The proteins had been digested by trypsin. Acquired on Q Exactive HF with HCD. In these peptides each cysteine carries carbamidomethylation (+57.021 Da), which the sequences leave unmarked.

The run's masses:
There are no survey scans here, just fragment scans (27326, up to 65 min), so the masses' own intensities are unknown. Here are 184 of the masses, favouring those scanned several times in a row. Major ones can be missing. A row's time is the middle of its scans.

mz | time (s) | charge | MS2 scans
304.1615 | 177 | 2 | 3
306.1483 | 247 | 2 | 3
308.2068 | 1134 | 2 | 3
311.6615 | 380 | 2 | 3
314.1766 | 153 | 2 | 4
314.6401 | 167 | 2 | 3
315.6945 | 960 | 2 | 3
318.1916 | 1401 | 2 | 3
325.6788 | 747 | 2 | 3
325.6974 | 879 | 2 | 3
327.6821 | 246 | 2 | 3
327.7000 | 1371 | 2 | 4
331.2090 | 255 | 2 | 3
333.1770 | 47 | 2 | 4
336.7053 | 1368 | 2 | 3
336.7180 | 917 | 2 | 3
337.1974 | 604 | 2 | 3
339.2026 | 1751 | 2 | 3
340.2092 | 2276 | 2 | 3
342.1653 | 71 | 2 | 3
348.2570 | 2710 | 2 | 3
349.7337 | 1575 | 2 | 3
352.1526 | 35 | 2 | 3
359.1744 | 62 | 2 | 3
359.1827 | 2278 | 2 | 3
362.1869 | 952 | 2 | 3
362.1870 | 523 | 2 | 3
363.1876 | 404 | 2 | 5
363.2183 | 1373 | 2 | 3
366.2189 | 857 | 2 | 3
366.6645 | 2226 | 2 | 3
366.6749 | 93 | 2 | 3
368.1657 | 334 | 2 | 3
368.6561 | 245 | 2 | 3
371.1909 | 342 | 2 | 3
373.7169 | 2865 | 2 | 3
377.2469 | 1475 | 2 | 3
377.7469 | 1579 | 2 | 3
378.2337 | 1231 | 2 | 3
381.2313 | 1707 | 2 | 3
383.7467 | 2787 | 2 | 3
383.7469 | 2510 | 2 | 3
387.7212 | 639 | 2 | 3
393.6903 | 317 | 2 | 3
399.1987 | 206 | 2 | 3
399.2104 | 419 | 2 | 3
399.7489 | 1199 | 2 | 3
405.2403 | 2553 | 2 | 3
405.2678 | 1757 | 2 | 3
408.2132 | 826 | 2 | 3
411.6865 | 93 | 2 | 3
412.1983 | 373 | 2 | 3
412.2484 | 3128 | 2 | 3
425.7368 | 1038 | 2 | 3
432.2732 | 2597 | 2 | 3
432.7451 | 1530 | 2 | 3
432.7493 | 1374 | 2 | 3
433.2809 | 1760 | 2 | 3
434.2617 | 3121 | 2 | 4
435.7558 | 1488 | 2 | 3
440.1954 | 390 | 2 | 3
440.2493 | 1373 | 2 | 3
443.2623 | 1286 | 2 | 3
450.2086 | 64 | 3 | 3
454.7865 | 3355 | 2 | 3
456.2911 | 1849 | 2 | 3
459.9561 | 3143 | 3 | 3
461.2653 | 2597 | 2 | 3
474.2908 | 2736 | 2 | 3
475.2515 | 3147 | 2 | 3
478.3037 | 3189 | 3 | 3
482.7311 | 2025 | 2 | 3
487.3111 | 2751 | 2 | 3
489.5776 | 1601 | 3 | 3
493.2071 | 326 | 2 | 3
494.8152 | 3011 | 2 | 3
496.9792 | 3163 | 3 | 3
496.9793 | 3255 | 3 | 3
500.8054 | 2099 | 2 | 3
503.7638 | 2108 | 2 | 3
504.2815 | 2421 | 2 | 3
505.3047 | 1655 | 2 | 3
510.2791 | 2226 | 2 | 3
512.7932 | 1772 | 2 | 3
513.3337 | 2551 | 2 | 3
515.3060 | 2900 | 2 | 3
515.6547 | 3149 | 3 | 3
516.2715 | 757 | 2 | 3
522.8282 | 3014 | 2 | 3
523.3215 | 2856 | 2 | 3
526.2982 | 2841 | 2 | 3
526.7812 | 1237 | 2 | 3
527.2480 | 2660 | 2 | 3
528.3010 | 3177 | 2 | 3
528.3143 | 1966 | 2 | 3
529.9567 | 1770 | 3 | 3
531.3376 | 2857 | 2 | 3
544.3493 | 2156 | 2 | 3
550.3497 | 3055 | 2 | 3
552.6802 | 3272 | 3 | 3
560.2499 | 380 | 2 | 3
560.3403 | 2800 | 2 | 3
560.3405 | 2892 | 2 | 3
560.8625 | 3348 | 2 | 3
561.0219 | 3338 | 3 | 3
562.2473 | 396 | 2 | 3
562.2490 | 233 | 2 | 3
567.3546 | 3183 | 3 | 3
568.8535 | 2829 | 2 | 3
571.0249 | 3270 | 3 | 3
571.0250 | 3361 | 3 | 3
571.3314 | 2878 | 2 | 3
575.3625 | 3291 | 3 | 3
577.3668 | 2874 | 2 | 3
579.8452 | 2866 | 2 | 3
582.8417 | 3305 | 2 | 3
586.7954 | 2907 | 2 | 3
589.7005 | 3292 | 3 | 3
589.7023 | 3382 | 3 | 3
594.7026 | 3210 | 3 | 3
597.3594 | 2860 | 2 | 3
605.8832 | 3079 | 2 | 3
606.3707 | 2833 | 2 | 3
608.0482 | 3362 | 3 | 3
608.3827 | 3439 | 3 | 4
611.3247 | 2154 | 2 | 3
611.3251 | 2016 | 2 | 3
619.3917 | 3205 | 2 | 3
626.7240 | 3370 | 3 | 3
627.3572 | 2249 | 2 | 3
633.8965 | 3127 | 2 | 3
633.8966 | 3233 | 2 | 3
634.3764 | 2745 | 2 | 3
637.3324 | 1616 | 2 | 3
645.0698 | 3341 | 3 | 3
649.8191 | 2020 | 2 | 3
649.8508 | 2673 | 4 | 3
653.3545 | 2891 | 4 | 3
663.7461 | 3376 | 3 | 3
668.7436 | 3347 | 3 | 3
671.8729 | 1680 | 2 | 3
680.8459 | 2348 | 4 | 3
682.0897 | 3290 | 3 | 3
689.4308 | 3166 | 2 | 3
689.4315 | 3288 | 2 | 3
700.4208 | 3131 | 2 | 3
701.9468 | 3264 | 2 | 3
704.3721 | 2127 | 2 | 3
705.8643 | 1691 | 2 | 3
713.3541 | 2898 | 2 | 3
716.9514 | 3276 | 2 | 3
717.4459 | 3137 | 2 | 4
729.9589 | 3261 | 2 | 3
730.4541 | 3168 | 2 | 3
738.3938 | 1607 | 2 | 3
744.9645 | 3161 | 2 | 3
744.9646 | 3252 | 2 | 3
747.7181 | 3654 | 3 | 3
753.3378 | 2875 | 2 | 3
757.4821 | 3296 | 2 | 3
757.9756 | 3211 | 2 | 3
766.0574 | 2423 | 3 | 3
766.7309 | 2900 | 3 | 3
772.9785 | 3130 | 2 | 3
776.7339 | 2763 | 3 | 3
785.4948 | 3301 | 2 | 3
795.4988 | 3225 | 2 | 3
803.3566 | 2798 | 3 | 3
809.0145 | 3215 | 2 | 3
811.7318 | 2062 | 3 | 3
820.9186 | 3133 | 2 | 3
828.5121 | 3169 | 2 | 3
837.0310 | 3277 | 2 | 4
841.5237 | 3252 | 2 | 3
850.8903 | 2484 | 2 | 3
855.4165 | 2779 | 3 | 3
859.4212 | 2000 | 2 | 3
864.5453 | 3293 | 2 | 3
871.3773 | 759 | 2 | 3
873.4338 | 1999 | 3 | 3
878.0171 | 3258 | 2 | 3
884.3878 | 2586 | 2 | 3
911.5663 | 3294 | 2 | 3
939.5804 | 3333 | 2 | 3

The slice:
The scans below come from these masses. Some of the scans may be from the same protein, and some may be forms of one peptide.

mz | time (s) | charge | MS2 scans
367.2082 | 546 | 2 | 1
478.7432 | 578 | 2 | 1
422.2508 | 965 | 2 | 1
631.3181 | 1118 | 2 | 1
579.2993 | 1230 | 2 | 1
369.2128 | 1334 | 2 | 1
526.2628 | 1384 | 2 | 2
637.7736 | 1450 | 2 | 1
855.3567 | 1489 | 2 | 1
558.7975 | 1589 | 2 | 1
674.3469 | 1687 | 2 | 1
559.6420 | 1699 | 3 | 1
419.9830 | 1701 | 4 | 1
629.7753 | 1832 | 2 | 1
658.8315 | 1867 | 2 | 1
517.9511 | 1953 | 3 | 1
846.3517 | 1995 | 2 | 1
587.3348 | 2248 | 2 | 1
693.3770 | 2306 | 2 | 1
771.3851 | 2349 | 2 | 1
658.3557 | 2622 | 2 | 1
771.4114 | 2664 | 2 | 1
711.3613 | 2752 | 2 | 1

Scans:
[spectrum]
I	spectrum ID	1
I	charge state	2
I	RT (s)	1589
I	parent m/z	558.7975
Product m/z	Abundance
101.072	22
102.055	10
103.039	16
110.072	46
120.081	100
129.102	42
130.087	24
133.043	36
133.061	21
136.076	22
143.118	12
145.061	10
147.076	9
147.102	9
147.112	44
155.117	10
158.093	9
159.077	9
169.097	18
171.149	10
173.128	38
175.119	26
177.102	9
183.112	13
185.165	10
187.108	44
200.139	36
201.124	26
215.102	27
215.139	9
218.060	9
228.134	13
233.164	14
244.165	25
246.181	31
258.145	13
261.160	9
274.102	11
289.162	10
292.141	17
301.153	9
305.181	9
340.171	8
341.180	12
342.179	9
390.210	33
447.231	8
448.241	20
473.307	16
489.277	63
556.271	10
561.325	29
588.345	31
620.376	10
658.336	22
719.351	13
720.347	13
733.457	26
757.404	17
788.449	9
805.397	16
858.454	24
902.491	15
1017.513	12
Fragment matches: 129.102 [y1-H2O]; 130.087 [y1-NH3]; 147.112 [y1]; 187.108 [a2]; 215.102 [b2]; 246.181 [y2]; 301.153 [a3]; 342.179 [internal-NNI]; 448.241 [y4]; 556.271 [b5]; 561.325 [y5]; 788.449 [y7]; 902.491 [y8]; 1017.513 [y9]
Best candidate: VDNNIISDVK
Confidence: highly likely
Likely co-fragmented peptide: PGHLQEGFGCVVTNR/3 at m/z 557.61, with 175.119 [y1]; 289.162 [y2]; 292.141 [b3]; 390.210 [y3]; 489.277 [y4]; 588.345 [y5]; 805.397 [y7]

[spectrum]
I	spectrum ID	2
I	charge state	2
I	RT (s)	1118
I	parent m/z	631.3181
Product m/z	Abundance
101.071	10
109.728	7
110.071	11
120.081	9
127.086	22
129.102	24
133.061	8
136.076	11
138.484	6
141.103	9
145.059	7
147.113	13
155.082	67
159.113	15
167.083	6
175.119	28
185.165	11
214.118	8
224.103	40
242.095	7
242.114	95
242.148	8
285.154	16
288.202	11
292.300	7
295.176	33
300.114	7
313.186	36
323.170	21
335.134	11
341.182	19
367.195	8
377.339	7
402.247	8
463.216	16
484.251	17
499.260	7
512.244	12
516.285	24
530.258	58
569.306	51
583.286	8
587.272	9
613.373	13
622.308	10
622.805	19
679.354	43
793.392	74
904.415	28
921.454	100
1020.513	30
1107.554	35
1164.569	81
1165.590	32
Fragment matches: 101.071 [imm. Q]; 127.086 [a2]; 136.076 [imm. Y]; 155.082 [b2]; 175.119 [y1]; 214.118 [a3]; 224.103 [b3-H2O]; 242.114 [b3]; 288.202 [y2]; 313.186 [a4]; 323.170 [b4-H2O]; 341.182 [b4]; 402.247 [y3]; 499.260 [y4-NH3]; 516.285 [y4]; 583.286 [b6]; 622.308 [parent-H2O 2+]; 622.805 [parent-NH3 2+]; 679.354 [y5]; 793.392 [y6]; 904.415 [y7-NH3]; 921.454 [y7]; 1020.513 [y8]; 1107.554 [y9]; 1164.569 [y10]
Best candidate: PGSVQNYNNLR
Confidence: almost certain

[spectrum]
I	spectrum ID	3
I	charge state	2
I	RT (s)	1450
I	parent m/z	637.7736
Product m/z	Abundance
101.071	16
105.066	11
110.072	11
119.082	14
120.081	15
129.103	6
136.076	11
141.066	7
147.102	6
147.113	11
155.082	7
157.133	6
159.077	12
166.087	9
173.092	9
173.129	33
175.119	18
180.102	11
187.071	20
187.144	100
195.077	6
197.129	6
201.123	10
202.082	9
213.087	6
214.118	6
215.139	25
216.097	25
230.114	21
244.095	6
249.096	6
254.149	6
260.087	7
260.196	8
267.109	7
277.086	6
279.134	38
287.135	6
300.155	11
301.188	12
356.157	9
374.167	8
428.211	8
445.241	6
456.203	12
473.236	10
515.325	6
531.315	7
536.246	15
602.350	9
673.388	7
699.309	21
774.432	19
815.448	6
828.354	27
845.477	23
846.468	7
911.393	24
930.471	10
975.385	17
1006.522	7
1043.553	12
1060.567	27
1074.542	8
Fragment matches: 136.076 [imm. Y]; 159.077 [a2]; 175.119 [y1]; 187.071 [b2]; 300.155 [b3]; 536.246 [y4]; 699.309 [y5]; 828.354 [y6]; 911.393 [y7-CH4SO]; 975.385 [y7]
Best candidate: GEIM(ox)EYEMTR
Confidence: almost certain

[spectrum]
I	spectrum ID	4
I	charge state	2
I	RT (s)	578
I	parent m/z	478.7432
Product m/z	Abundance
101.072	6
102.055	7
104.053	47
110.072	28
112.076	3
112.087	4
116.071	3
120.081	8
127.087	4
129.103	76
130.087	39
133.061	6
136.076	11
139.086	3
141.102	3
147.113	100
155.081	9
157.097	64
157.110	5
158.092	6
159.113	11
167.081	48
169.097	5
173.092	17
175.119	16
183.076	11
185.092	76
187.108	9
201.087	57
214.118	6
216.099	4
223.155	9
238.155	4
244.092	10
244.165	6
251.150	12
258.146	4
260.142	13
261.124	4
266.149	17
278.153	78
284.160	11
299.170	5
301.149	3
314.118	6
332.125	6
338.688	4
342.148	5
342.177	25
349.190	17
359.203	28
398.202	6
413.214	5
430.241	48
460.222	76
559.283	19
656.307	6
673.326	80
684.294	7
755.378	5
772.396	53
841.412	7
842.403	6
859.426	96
Fragment matches: 102.055 [imm. E]; 112.087 [imm. R-NH3]; 141.102 [internal-AP-CO]; 157.097 [a2]; 157.110 [y1-H2O]; 158.092 [y1-NH3]; 159.113 [internal-SV-CO]; 167.081 [b2-H2O]; 169.097 [internal-AP]; 173.092 [internal-EA-CO]; 175.119 [y1]; 183.076 [internal-EA-H2O]; 185.092 [b2]; 187.108 [internal-SV]; 201.087 [internal-EA]; 214.118 [internal-VN]; 216.099 [internal-NE-CO]; 244.092 [internal-NE]; 266.149 [b3-H2O]; 284.160 [b3]; 301.149 [internal-SVN]; 342.177 [y3-NH3]; 359.203 [y3]; 398.202 [b4]; 413.214 [y4-NH3]; 430.241 [y4]; 559.283 [y5]; 673.326 [y6]; 772.396 [y7]; 841.412 [y8-H2O]; 842.403 [y8-NH3]; 859.426 [y8]
Best candidate: PSVNEAPSR
Confidence: almost certain

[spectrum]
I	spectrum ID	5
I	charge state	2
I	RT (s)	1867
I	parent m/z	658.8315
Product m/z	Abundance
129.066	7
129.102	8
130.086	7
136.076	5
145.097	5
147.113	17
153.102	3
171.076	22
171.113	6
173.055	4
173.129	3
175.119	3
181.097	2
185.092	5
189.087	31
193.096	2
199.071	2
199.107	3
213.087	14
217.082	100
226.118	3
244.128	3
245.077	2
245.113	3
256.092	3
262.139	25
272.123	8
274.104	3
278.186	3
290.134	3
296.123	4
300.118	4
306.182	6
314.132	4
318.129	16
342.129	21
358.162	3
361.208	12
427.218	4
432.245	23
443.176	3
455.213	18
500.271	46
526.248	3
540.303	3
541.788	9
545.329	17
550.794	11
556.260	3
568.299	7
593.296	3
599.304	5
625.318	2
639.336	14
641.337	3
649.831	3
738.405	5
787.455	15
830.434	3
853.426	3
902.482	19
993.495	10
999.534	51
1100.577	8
Fragment matches: 129.102 [y1-H2O]; 130.086 [y1-NH3]; 147.113 [y1]; 171.113 [internal-AV]; 181.097 [internal-TP-H2O]; 185.092 [internal-PN(deam)-CO]; 189.087 [a2]; 199.071 [b2-H2O]; 199.107 [internal-TP]; 213.087 [internal-PN(deam)]; 217.082 [b2]; 244.128 [y2-H2O]; 245.077 [internal-N(deam)E]; 245.113 [y2-NH3]; 262.139 [y2]; 290.134 [a3]; 296.123 [internal-DTP-H2O]; 300.118 [b3-H2O]; 314.132 [internal-DTP]; 318.129 [b3]; 342.129 [internal-PN(deam)E]; 358.162 [internal-N(deam)EI]; 361.208 [y3]; 432.245 [y4]; 443.176 [internal-TPN(deam)E]; 455.213 [internal-PN(deam)EI]; 500.271 [y9 2+]; 541.788 [y10-H2O 2+]; 545.329 [y5]; 550.794 [y10 2+]; 568.299 [internal-PN(deam)EII]; 599.304 [y11-H2O 2+]; 639.336 [internal-PN(deam)EIIA]; 649.831 [parent-H2O 2+]; 787.455 [y7]; 902.482 [y8]; 999.534 [y9]; 1100.577 [y10]
Best candidate: TDTPN(deam)EIIAVDK
Confidence: almost certain

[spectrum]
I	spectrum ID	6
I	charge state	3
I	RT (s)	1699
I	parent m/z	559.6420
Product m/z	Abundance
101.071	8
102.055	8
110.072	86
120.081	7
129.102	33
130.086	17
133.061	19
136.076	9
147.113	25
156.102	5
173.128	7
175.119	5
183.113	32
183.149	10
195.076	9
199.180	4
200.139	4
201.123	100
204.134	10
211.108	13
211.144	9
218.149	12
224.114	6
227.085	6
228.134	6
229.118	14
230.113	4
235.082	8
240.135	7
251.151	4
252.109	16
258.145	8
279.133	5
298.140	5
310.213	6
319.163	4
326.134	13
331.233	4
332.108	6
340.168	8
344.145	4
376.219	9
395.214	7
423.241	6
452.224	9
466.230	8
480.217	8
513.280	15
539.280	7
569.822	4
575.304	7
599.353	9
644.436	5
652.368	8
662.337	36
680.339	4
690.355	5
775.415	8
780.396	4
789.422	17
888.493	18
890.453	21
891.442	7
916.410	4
Fragment matches: 101.071 [imm. Q]; 110.072 [imm. H]; 129.102 [y1-H2O]; 130.086 [y1-NH3]; 136.076 [imm. Y]; 147.113 [y1]; 183.149 [internal-PI-CO]; 200.139 [internal-IN-CO]; 201.123 [a2]; 211.108 [b2-H2O]; 211.144 [internal-PI]; 224.114 [internal-NH-CO]; 228.134 [internal-IN]; 229.118 [b2]; 230.113 [internal-TQ]; 251.151 [internal-HI]; 252.109 [internal-NH]; 258.145 [y2-NH3]; 310.213 [internal-PIV]; 326.134 [b3-NH3]; 376.219 [y3]; 395.214 [b7 2+]; 452.224 [a4]; 480.217 [b4]; 513.280 [b9 2+]; 539.280 [y4]; 569.822 [b10 2+]; 599.353 [y10 2+]; 652.368 [y5]; 690.355 [b6]; 789.422 [b7]; 888.493 [b8]
Best candidate: DINHPIVVHIYTQK
Confidence: almost certain
Likely co-fragmented peptide: EVDLSDEIAK/2 at m/z 559.78, with 218.149 [y2]; 331.233 [y3]; 344.145 [b3]; 575.304 [y5]; 662.337 [y6]; 775.415 [y7]

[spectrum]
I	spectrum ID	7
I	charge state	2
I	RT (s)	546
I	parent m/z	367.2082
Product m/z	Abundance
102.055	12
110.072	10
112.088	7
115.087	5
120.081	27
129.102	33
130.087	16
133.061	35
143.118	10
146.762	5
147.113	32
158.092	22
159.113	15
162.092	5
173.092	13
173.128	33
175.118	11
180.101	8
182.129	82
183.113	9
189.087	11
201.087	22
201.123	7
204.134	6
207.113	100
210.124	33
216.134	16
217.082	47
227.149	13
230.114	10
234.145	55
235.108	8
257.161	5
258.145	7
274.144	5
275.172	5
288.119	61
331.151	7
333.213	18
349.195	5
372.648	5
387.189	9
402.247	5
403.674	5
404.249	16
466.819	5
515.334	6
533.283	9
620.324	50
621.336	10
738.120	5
Fragment matches: 102.055 [imm. E]; 129.102 [y1-H2O]; 130.087 [y1-NH3]; 147.113 [y1]; 173.128 [a2]; 183.113 [b2-H2O]; 201.123 [b2]; 216.134 [y2-H2O]; 234.145 [y2]; 258.145 [y5-H2O 2+]; 288.119 [internal-SEA]; 333.213 [y3]; 387.189 [internal-SEAV]; 404.249 [y4]; 620.324 [y6]
Best candidate: ISEAVSK
Confidence: highly likely

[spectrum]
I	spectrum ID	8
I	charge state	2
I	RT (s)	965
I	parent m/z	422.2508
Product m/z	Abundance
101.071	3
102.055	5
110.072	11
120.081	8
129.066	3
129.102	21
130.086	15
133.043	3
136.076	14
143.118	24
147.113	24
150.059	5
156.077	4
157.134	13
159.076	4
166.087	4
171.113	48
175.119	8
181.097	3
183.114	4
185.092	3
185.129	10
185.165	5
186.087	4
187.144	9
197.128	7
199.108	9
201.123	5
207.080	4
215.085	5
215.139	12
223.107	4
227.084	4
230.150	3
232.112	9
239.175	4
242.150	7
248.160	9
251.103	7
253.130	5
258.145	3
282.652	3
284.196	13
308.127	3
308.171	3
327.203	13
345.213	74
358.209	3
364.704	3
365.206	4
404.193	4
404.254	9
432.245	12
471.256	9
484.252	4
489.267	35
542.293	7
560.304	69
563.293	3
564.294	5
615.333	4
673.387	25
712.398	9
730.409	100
Fragment matches: 101.071 [internal-AG-CO]; 129.066 [internal-AG]; 129.102 [y1-H2O]; 130.086 [y1-NH3]; 143.118 [a2]; 147.113 [y1]; 157.134 [internal-LA-CO]; 171.113 [b2]; 181.097 [internal-PT-H2O]; 185.092 [internal-SP]; 185.129 [internal-LA]; 199.108 [internal-PT]; 230.150 [y2-H2O]; 242.150 [internal-GLA]; 248.160 [y2]; 284.196 [b3]; 327.203 [y3-H2O]; 345.213 [y3]; 432.245 [y4]; 471.256 [y5-H2O]; 489.267 [y5]; 542.293 [y6-H2O]; 560.304 [y6]; 673.387 [y7]; 712.398 [y8-H2O]; 730.409 [y8]
Best candidate: IGLAGSPTK
Confidence: almost certain

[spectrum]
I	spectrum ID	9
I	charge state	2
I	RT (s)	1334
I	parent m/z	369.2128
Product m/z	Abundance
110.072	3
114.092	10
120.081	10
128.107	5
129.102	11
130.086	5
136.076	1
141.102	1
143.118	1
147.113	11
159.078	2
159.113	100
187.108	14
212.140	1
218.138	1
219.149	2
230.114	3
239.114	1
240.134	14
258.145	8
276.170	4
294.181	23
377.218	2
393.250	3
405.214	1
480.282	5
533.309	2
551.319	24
Fragment matches: 120.081 [imm. F]; 129.102 [y1-H2O]; 130.086 [y1-NH3]; 147.113 [y1]; 159.078 [internal-AS]; 159.113 [a2]; 187.108 [b2]; 240.134 [b3-H2O]; 258.145 [b3]; 276.170 [y2-H2O]; 294.181 [y2]; 393.250 [y3]; 405.214 [internal-ASVF]; 480.282 [y4]; 533.309 [y5-H2O]; 551.319 [y5]
Best candidate: SVASVFK
Confidence: almost certain

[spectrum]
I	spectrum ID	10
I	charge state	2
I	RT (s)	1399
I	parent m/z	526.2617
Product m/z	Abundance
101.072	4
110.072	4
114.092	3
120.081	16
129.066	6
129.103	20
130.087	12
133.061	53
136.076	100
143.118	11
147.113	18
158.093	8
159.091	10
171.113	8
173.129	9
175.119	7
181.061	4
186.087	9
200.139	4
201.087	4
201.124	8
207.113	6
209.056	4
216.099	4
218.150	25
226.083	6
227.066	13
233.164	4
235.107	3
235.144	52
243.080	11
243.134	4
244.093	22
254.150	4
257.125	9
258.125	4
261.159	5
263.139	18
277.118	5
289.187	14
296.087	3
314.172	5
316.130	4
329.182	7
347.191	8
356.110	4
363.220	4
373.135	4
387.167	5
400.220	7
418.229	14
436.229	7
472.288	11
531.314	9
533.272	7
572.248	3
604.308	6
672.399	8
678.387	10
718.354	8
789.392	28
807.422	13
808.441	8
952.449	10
Fragment matches: 129.103 [y1-H2O]; 130.087 [y1-NH3]; 136.076 [imm. Y]; 147.113 [y1]; 158.093 [internal-AN-CO]; 159.091 [imm. W]; 186.087 [internal-AN]; 200.139 [y2-H2O]; 201.087 [internal-EA]; 201.124 [y2-NH3]; 207.113 [internal-YA-CO]; 218.150 [y2]; 235.107 [internal-YA]; 235.144 [a2]; 257.125 [internal-ANA]; 258.125 [internal-AW]; 263.139 [b2]; 316.130 [internal-WE]; 329.182 [y3-H2O]; 347.191 [y3]; 387.167 [internal-AWE]; 533.272 [y4]; 604.308 [y5]; 718.354 [y6]; 789.392 [y7]; 952.449 [y8]
Best candidate: VYANAWEAK
Confidence: almost certain
Likely co-fragmented peptide: DQEFIEAAK/2 at m/z 525.76, with 244.093 [b2]; 289.187 [y3]; 373.135 [b3]; 418.229 [y4]; 531.314 [y5]; 678.387 [y6]; 807.422 [y7]

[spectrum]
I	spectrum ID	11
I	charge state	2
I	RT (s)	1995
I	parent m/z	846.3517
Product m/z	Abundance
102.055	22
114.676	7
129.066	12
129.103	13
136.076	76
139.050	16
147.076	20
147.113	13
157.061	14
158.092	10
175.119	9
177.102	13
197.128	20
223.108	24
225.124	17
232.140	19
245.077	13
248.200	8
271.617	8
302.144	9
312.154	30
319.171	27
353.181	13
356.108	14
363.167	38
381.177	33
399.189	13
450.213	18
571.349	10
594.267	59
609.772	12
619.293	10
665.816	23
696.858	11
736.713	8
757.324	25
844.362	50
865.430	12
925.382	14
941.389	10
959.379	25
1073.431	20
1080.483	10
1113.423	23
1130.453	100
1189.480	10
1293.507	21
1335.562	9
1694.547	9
Fragment matches: 136.076 [imm. Y]; 158.092 [y1-NH3]; 175.119 [y1]; 197.128 [a2]; 225.124 [b2]; 232.140 [y2]; 302.144 [y3-NH3]; 312.154 [b3]; 319.171 [y3]; 381.177 [b4-H2O]; 399.189 [b4]; 450.213 [y4]; 594.267 [y6]; 757.324 [y7]; 844.362 [y8]; 1073.431 [y10]; 1113.423 [y11-NH3]; 1130.453 [y11]; 1293.507 [y12]
Best candidate: (pyro)-QISSYGNDSYGSMSGR
Confidence: almost certain

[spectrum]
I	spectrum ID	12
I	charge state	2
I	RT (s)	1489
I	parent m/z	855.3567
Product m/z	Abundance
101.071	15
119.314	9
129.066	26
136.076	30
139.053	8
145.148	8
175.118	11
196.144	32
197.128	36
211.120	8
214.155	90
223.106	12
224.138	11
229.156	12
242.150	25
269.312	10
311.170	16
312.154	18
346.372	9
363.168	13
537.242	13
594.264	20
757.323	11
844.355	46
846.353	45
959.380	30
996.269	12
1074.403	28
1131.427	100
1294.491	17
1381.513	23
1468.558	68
Relative to scan 11, this peptide measures about 18.01 Da heavier. The peaks in common include scan 11's y1, y6, y7 and y8.
Fragment matches: 101.071 [a1]; 136.076 [imm. Y]; 175.118 [y1]; 214.155 [a2]; 224.138 [b2-H2O]; 242.150 [b2]; 311.170 [b3-H2O]; 312.154 [b3-NH3]; 537.242 [y5]; 594.264 [y6]; 757.323 [y7]; 844.355 [y8]; 846.353 [parent-H2O 2+]; 959.380 [y9]; 1074.403 [y10]; 1131.427 [y11]; 1294.491 [y12]; 1381.513 [y13]; 1468.558 [y14]
Best candidate: QISSYGN(deam)DSYGSMSGR
Confidence: almost certain

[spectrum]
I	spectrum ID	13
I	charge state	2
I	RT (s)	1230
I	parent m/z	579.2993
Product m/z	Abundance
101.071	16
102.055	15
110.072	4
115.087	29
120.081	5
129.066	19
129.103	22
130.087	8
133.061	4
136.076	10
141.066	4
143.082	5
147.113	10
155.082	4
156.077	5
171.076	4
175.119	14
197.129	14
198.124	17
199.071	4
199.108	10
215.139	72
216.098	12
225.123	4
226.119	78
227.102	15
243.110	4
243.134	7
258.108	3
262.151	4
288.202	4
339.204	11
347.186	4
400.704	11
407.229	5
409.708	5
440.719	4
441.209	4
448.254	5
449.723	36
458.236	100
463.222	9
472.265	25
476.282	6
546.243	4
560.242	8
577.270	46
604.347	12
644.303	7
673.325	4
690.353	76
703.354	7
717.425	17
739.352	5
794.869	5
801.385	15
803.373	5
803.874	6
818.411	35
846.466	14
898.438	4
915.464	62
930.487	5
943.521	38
Fragment matches: 101.071 [imm. Q]; 102.055 [a1]; 175.119 [y1]; 198.124 [internal-PQ-CO]; 215.139 [a2]; 225.123 [b2-H2O]; 226.119 [internal-PQ]; 243.134 [b2]; 262.151 [y2]; 339.204 [internal-LPQ]; 400.704 [y7-H2O 2+]; 409.708 [y7 2+]; 449.723 [y8-NH3 2+]; 458.236 [y8 2+]; 463.222 [y4]; 560.242 [y5-NH3]; 577.270 [y5]; 673.325 [y6-NH3]; 690.353 [y6]; 801.385 [y7-NH3]; 818.411 [y7]; 898.438 [y8-NH3]; 915.464 [y8]
Best candidate: ELPQINSNSR
Confidence: almost certain

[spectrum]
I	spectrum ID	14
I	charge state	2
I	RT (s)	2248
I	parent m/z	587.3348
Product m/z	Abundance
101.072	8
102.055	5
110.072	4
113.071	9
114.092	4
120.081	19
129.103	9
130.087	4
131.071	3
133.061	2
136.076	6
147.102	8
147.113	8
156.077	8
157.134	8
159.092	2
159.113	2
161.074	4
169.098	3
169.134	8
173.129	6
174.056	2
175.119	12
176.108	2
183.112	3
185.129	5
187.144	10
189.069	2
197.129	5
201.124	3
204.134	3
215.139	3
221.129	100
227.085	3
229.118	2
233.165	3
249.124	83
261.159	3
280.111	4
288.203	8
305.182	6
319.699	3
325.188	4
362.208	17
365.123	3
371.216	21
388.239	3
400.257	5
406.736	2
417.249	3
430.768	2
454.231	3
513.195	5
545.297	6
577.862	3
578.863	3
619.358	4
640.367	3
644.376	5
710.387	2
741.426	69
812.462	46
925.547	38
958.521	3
Fragment matches: 101.072 [imm. Q]; 102.055 [imm. E]; 120.081 [imm. F]; 157.134 [internal-IA-CO]; 169.098 [internal-AP]; 169.134 [internal-PV-CO]; 175.119 [y1]; 185.129 [internal-IA]; 197.129 [internal-PV]; 221.129 [a2]; 233.165 [internal-FI-CO]; 249.124 [b2]; 261.159 [internal-FI]; 288.203 [y2]; 325.188 [internal-PVQ]; 362.208 [b3]; 371.216 [y6 2+]; 406.736 [y7 2+]; 417.249 [y3]; 454.231 [internal-PVQE]; 644.376 [y5]; 741.426 [y6]; 812.462 [y7]; 925.547 [y8]
Best candidate: TFIAPVQELR
Confidence: almost certain

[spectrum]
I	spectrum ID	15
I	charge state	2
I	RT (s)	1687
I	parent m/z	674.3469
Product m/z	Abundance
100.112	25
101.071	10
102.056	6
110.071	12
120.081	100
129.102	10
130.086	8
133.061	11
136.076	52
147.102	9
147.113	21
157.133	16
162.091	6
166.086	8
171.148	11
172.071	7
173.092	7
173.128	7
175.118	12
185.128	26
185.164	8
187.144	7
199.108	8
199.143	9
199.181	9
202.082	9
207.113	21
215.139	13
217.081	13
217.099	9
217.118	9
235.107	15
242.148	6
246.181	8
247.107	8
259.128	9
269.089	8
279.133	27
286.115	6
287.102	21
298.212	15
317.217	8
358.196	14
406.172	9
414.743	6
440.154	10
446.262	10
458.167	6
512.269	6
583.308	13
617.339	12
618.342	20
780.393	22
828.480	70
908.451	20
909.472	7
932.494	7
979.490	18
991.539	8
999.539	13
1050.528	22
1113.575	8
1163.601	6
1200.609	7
Fragment matches: 102.056 [imm. E]; 120.081 [imm. F]; 129.102 [y1-H2O]; 130.086 [y1-NH3]; 147.113 [y1]; 207.113 [a2]; 217.099 [b2-H2O]; 235.107 [b2]; 246.181 [y2]; 286.115 [internal-NGN]; 317.217 [y3]; 406.172 [b4]; 414.743 [y8 2+]; 446.262 [y4]; 512.269 [internal-PLTAE]; 583.308 [internal-PLTAEA]; 618.342 [y6]; 828.480 [y8]; 999.539 [y10]; 1113.575 [y11]; 1200.609 [y12]
Best candidate: FSNGNPLTAEAVK
Confidence: almost certain

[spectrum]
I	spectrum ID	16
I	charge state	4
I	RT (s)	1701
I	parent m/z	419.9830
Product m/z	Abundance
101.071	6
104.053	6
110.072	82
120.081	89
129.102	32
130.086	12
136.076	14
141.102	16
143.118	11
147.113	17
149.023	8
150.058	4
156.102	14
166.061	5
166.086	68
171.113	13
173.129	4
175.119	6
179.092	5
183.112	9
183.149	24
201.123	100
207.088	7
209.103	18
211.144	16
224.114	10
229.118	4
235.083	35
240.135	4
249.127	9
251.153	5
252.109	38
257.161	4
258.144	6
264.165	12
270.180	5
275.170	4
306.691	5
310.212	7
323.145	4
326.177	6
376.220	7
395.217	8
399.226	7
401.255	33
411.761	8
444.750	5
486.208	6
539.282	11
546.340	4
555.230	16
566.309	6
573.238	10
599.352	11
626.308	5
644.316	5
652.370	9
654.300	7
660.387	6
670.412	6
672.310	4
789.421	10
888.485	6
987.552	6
The same neutral mass as scan 6, in a different charge state and at about the same time. Recurring here: that scan's b7, b7 2+, b8, y1, y3, y4, y5 and y10 2+.
Fragment matches: 101.071 [imm. Q]; 110.072 [imm. H]; 129.102 [y1-H2O]; 130.086 [y1-NH3]; 136.076 [imm. Y]; 147.113 [y1]; 201.123 [a2]; 229.118 [b2]; 257.161 [y2-H2O]; 258.144 [y2-NH3]; 275.170 [y2]; 310.212 [internal-PIV]; 376.220 [y3]; 395.217 [b7 2+]; 444.750 [b8 2+]; 539.282 [y4]; 546.340 [internal-PIVVH]; 599.352 [y10 2+]; 652.370 [y5]; 789.421 [b7]; 888.485 [b8]; 987.552 [y8]
Best candidate: DINHPIVVHIYTQK
Confidence: almost certain

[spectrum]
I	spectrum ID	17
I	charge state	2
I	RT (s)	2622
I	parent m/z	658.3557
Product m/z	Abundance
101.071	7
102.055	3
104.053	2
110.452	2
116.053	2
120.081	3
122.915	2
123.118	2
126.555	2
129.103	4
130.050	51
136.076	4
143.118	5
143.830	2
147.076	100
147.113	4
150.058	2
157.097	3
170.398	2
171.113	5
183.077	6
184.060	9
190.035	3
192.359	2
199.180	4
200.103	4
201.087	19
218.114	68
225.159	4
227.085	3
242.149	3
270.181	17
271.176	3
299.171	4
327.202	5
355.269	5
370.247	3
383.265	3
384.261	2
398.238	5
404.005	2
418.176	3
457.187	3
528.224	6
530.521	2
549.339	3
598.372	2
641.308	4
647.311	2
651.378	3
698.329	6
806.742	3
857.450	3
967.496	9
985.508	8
Fragment matches: 101.071 [imm. Q]; 104.053 [imm. M]; 129.103 [a2]; 130.050 [y1-NH3]; 143.118 [internal-GI-CO]; 147.076 [y1]; 157.097 [b2]; 171.113 [internal-GI]; 200.103 [y2-H2O]; 201.087 [y2-NH3]; 218.114 [y2]; 242.149 [internal-IGA]; 270.181 [b3]; 299.171 [internal-IGAG]; 355.269 [a4]; 383.265 [b4]; 651.378 [b8-H2O]; 857.450 [b10]; 967.496 [b12-H2O]; 985.508 [b12]
Best candidate: VGIIGAGTMGAGIAQ
Confidence: almost certain

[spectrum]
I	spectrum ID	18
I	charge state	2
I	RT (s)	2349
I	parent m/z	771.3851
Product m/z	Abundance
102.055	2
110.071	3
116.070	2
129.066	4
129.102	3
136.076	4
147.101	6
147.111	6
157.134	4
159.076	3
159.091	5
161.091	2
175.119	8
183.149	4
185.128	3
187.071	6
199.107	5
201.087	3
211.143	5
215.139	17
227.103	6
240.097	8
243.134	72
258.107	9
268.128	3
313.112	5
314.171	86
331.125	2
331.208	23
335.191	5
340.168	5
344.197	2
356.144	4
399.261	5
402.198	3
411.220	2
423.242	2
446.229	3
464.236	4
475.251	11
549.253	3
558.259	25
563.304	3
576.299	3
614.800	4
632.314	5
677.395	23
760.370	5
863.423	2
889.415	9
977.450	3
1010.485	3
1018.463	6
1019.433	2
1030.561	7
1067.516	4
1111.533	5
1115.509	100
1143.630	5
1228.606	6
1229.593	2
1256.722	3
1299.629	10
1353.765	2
Fragment matches: 102.055 [imm. E]; 157.134 [internal-AL-CO]; 159.091 [imm. W]; 175.119 [y1]; 183.149 [internal-LP-CO]; 185.128 [internal-AL]; 199.107 [internal-PE-CO]; 201.087 [internal-EA]; 211.143 [internal-LP]; 215.139 [a2]; 227.103 [internal-PE]; 240.097 [internal-EQ-H2O]; 243.134 [b2]; 258.107 [internal-EQ]; 314.171 [b3]; 331.208 [y3]; 356.144 [internal-PEE]; 411.220 [internal-EALP]; 549.253 [y9-H2O 2+]; 558.259 [y9 2+]; 614.800 [y10 2+]; 632.314 [y5]; 760.370 [y6]; 889.415 [y7]; 1018.463 [y8]; 1115.509 [y9]; 1299.629 [y11]
Best candidate: LEALPEEQWDGVR
Confidence: almost certain

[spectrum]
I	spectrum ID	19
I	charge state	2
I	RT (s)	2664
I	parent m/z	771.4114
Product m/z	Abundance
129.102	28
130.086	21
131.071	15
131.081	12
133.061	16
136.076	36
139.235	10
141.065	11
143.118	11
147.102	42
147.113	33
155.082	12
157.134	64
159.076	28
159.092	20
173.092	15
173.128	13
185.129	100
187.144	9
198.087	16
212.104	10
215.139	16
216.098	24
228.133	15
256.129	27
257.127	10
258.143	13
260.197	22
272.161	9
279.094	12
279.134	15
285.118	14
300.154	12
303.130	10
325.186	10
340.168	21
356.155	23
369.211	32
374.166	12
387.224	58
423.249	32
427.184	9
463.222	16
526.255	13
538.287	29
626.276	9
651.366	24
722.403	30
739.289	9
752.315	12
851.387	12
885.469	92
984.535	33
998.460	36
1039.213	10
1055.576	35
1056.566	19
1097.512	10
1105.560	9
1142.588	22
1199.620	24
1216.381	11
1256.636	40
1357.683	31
Fragment matches: 129.102 [y1-H2O]; 130.086 [y1-NH3]; 131.081 [internal-TG-CO]; 136.076 [imm. Y]; 141.065 [internal-TG-H2O]; 147.113 [y1]; 155.082 [internal-AT-H2O]; 157.134 [a2]; 159.076 [internal-TG]; 173.092 [internal-AT]; 185.129 [b2]; 198.087 [internal-TGG-H2O]; 216.098 [internal-TGG]; 258.143 [internal-SAV]; 260.197 [y2]; 279.094 [internal-DY]; 300.154 [internal-AID]; 303.130 [internal-TGGS]; 325.186 [b4-H2O]; 538.287 [y4]; 651.366 [y5]; 722.403 [y6]; 885.469 [y7]; 984.535 [y8]; 1055.576 [y9]; 1142.588 [y10]; 1199.620 [y11]; 1256.636 [y12]; 1357.683 [y13]
Best candidate: LATGGSAVYAIDYLK
Confidence: almost certain

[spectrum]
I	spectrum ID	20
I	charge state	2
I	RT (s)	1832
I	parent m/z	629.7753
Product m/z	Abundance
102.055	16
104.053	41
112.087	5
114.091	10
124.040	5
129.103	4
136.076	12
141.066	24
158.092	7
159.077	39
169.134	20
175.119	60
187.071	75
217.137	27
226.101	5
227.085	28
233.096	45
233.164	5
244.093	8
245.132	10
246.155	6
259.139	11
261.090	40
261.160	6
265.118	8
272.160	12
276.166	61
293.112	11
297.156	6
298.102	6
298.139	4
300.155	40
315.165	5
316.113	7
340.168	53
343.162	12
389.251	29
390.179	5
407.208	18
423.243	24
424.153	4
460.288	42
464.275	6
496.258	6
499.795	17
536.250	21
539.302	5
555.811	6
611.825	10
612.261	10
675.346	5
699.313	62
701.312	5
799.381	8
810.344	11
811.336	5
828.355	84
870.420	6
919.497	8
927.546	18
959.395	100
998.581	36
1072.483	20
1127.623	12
Compared with scan 3, this peptide measures about 16.00 Da lighter. The peaks in common include that scan's b2, b3, y1, y4, y5 and y6. Shifted by that mass: scan 3's y7 to 959.395.
Fragment matches: 102.055 [imm. E]; 104.053 [imm. M]; 112.087 [imm. R-NH3]; 136.076 [imm. Y]; 158.092 [y1-NH3]; 159.077 [a2]; 175.119 [y1]; 187.071 [b2]; 217.137 [internal-IM-CO]; 233.096 [internal-MT]; 245.132 [internal-IM]; 259.139 [y2-NH3]; 261.090 [internal-ME]; 265.118 [internal-EY-CO]; 272.160 [a3]; 276.166 [y2]; 293.112 [internal-EY]; 300.155 [b3]; 390.179 [y3-NH3]; 407.208 [y3]; 424.153 [internal-MEY]; 536.250 [y4]; 699.313 [y5]; 810.344 [y6-H2O]; 811.336 [y6-NH3]; 828.355 [y6]; 959.395 [y7]; 1072.483 [y8]
Best candidate: GEIMEYEMTR
Confidence: almost certain

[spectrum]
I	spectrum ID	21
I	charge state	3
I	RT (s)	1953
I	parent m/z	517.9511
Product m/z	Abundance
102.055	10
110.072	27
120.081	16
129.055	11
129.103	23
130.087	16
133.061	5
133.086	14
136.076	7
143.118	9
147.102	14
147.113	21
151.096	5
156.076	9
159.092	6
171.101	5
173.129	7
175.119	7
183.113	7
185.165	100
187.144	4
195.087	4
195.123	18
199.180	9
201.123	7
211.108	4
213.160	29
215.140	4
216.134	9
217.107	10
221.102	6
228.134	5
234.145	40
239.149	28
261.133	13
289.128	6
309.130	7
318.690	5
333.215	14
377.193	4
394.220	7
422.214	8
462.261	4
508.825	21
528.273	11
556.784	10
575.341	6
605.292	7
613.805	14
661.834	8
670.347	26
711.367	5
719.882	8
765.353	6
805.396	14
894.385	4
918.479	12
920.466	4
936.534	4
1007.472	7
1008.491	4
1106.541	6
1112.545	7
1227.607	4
Fragment matches: 102.055 [imm. E]; 110.072 [imm. H]; 129.103 [y1-H2O]; 130.087 [y1-NH3]; 147.113 [y1]; 185.165 [a2]; 195.087 [internal-GH]; 213.160 [b2]; 216.134 [y2-H2O]; 228.134 [internal-IN]; 234.145 [y2]; 309.130 [internal-NGH]; 333.215 [y3]; 422.214 [internal-INGH]; 462.261 [y4]; 528.273 [y9 2+]; 556.784 [y10 2+]; 575.341 [y5]; 605.292 [y11-NH3 2+]; 613.805 [y11 2+]; 661.834 [y12-NH3 2+]; 670.347 [y12 2+]; 711.367 [y13-NH3 2+]; 719.882 [y13 2+]; 805.396 [y7]; 918.479 [y8]
Best candidate: IVINGHLDDIEVSK
Confidence: almost certain

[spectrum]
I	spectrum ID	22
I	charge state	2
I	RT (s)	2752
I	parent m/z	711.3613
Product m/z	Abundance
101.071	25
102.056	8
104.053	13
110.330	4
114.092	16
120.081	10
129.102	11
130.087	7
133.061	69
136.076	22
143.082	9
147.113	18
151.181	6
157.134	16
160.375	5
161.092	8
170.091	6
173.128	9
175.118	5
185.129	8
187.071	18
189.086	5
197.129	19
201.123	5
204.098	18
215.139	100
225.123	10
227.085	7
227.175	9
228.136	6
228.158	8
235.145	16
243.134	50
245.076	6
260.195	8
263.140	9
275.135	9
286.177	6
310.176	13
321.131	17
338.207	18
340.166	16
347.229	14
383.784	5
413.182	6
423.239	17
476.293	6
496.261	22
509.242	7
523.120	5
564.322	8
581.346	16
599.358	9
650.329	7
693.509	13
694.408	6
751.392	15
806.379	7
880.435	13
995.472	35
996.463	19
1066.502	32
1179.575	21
Fragment matches: 101.071 [imm. Q]; 102.056 [a1]; 120.081 [imm. F]; 129.102 [y1-H2O]; 130.087 [y1-NH3]; 147.113 [y1]; 215.139 [a2]; 225.123 [b2-H2O]; 243.134 [b2]; 260.195 [y2]; 338.207 [b3-H2O]; 347.229 [y3]; 751.392 [y6]; 880.435 [y7]; 995.472 [y8]; 1066.502 [y9]; 1179.575 [y10]
Best candidate: ELLADEFEQSIK
Confidence: almost certain

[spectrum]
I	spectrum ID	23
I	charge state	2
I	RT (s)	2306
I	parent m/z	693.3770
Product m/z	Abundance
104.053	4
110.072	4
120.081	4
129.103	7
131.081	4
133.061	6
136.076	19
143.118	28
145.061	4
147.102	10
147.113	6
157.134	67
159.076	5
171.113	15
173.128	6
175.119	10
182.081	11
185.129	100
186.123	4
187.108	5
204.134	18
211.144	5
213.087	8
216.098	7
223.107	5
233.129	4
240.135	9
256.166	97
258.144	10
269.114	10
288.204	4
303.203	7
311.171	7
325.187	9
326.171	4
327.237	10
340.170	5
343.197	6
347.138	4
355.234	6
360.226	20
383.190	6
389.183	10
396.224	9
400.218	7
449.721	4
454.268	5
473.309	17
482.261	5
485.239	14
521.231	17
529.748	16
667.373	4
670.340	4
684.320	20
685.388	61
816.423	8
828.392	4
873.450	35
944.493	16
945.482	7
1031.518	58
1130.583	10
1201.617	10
Fragment matches: 104.053 [imm. M]; 129.103 [y1-H2O]; 131.081 [internal-SA-CO]; 143.118 [internal-AV-CO]; 147.113 [y1]; 157.134 [a2]; 159.076 [internal-SA]; 171.113 [internal-AV]; 185.129 [b2]; 186.123 [y2-H2O]; 187.108 [y2-NH3]; 204.134 [y2]; 213.087 [internal-PD]; 216.098 [internal-SAG]; 240.135 [internal-AVS-H2O]; 256.166 [b3]; 258.144 [internal-AVS]; 303.203 [y3]; 326.171 [internal-PDL]; 327.237 [a4]; 343.197 [y7 2+]; 347.138 [internal-SAGM]; 355.234 [b4]; 360.226 [y4]; 383.190 [internal-PDLG]; 473.309 [y5]; 482.261 [internal-PDLGV]; 667.373 [y7-H2O]; 685.388 [y7]; 816.423 [y8]; 873.450 [y9]; 944.493 [y10]; 1031.518 [y11]; 1130.583 [y12]; 1201.617 [y13]
Best candidate: AIAVSAGMPDLGVGK
Confidence: almost certain

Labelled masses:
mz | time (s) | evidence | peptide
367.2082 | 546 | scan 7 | ISEAVSK
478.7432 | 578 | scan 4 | PSVNEAPSR
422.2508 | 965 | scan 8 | IGLAGSPTK
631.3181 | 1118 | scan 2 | PGSVQNYNNLR
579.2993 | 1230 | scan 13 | ELPQINSNSR
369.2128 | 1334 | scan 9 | SVASVFK
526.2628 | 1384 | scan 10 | VYANAWEAK
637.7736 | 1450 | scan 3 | GEIM(ox)EYEMTR
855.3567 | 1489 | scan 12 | QISSYGN(deam)DSYGSMSGR
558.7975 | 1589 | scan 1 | VDNNIISDVK
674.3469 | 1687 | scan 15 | FSNGNPLTAEAVK
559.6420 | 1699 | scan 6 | DINHPIVVHIYTQK
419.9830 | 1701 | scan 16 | DINHPIVVHIYTQK
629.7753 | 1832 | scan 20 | GEIMEYEMTR
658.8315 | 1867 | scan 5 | TDTPN(deam)EIIAVDK
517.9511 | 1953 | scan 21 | IVINGHLDDIEVSK
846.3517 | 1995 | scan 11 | (pyro)-QISSYGNDSYGSMSGR
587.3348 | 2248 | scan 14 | TFIAPVQELR
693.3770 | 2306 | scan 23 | AIAVSAGMPDLGVGK
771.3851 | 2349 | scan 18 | LEALPEEQWDGVR
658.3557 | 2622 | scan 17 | VGIIGAGTMGAGIAQ
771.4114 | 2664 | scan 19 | LATGGSAVYAIDYLK
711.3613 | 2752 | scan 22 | ELLADEFEQSIK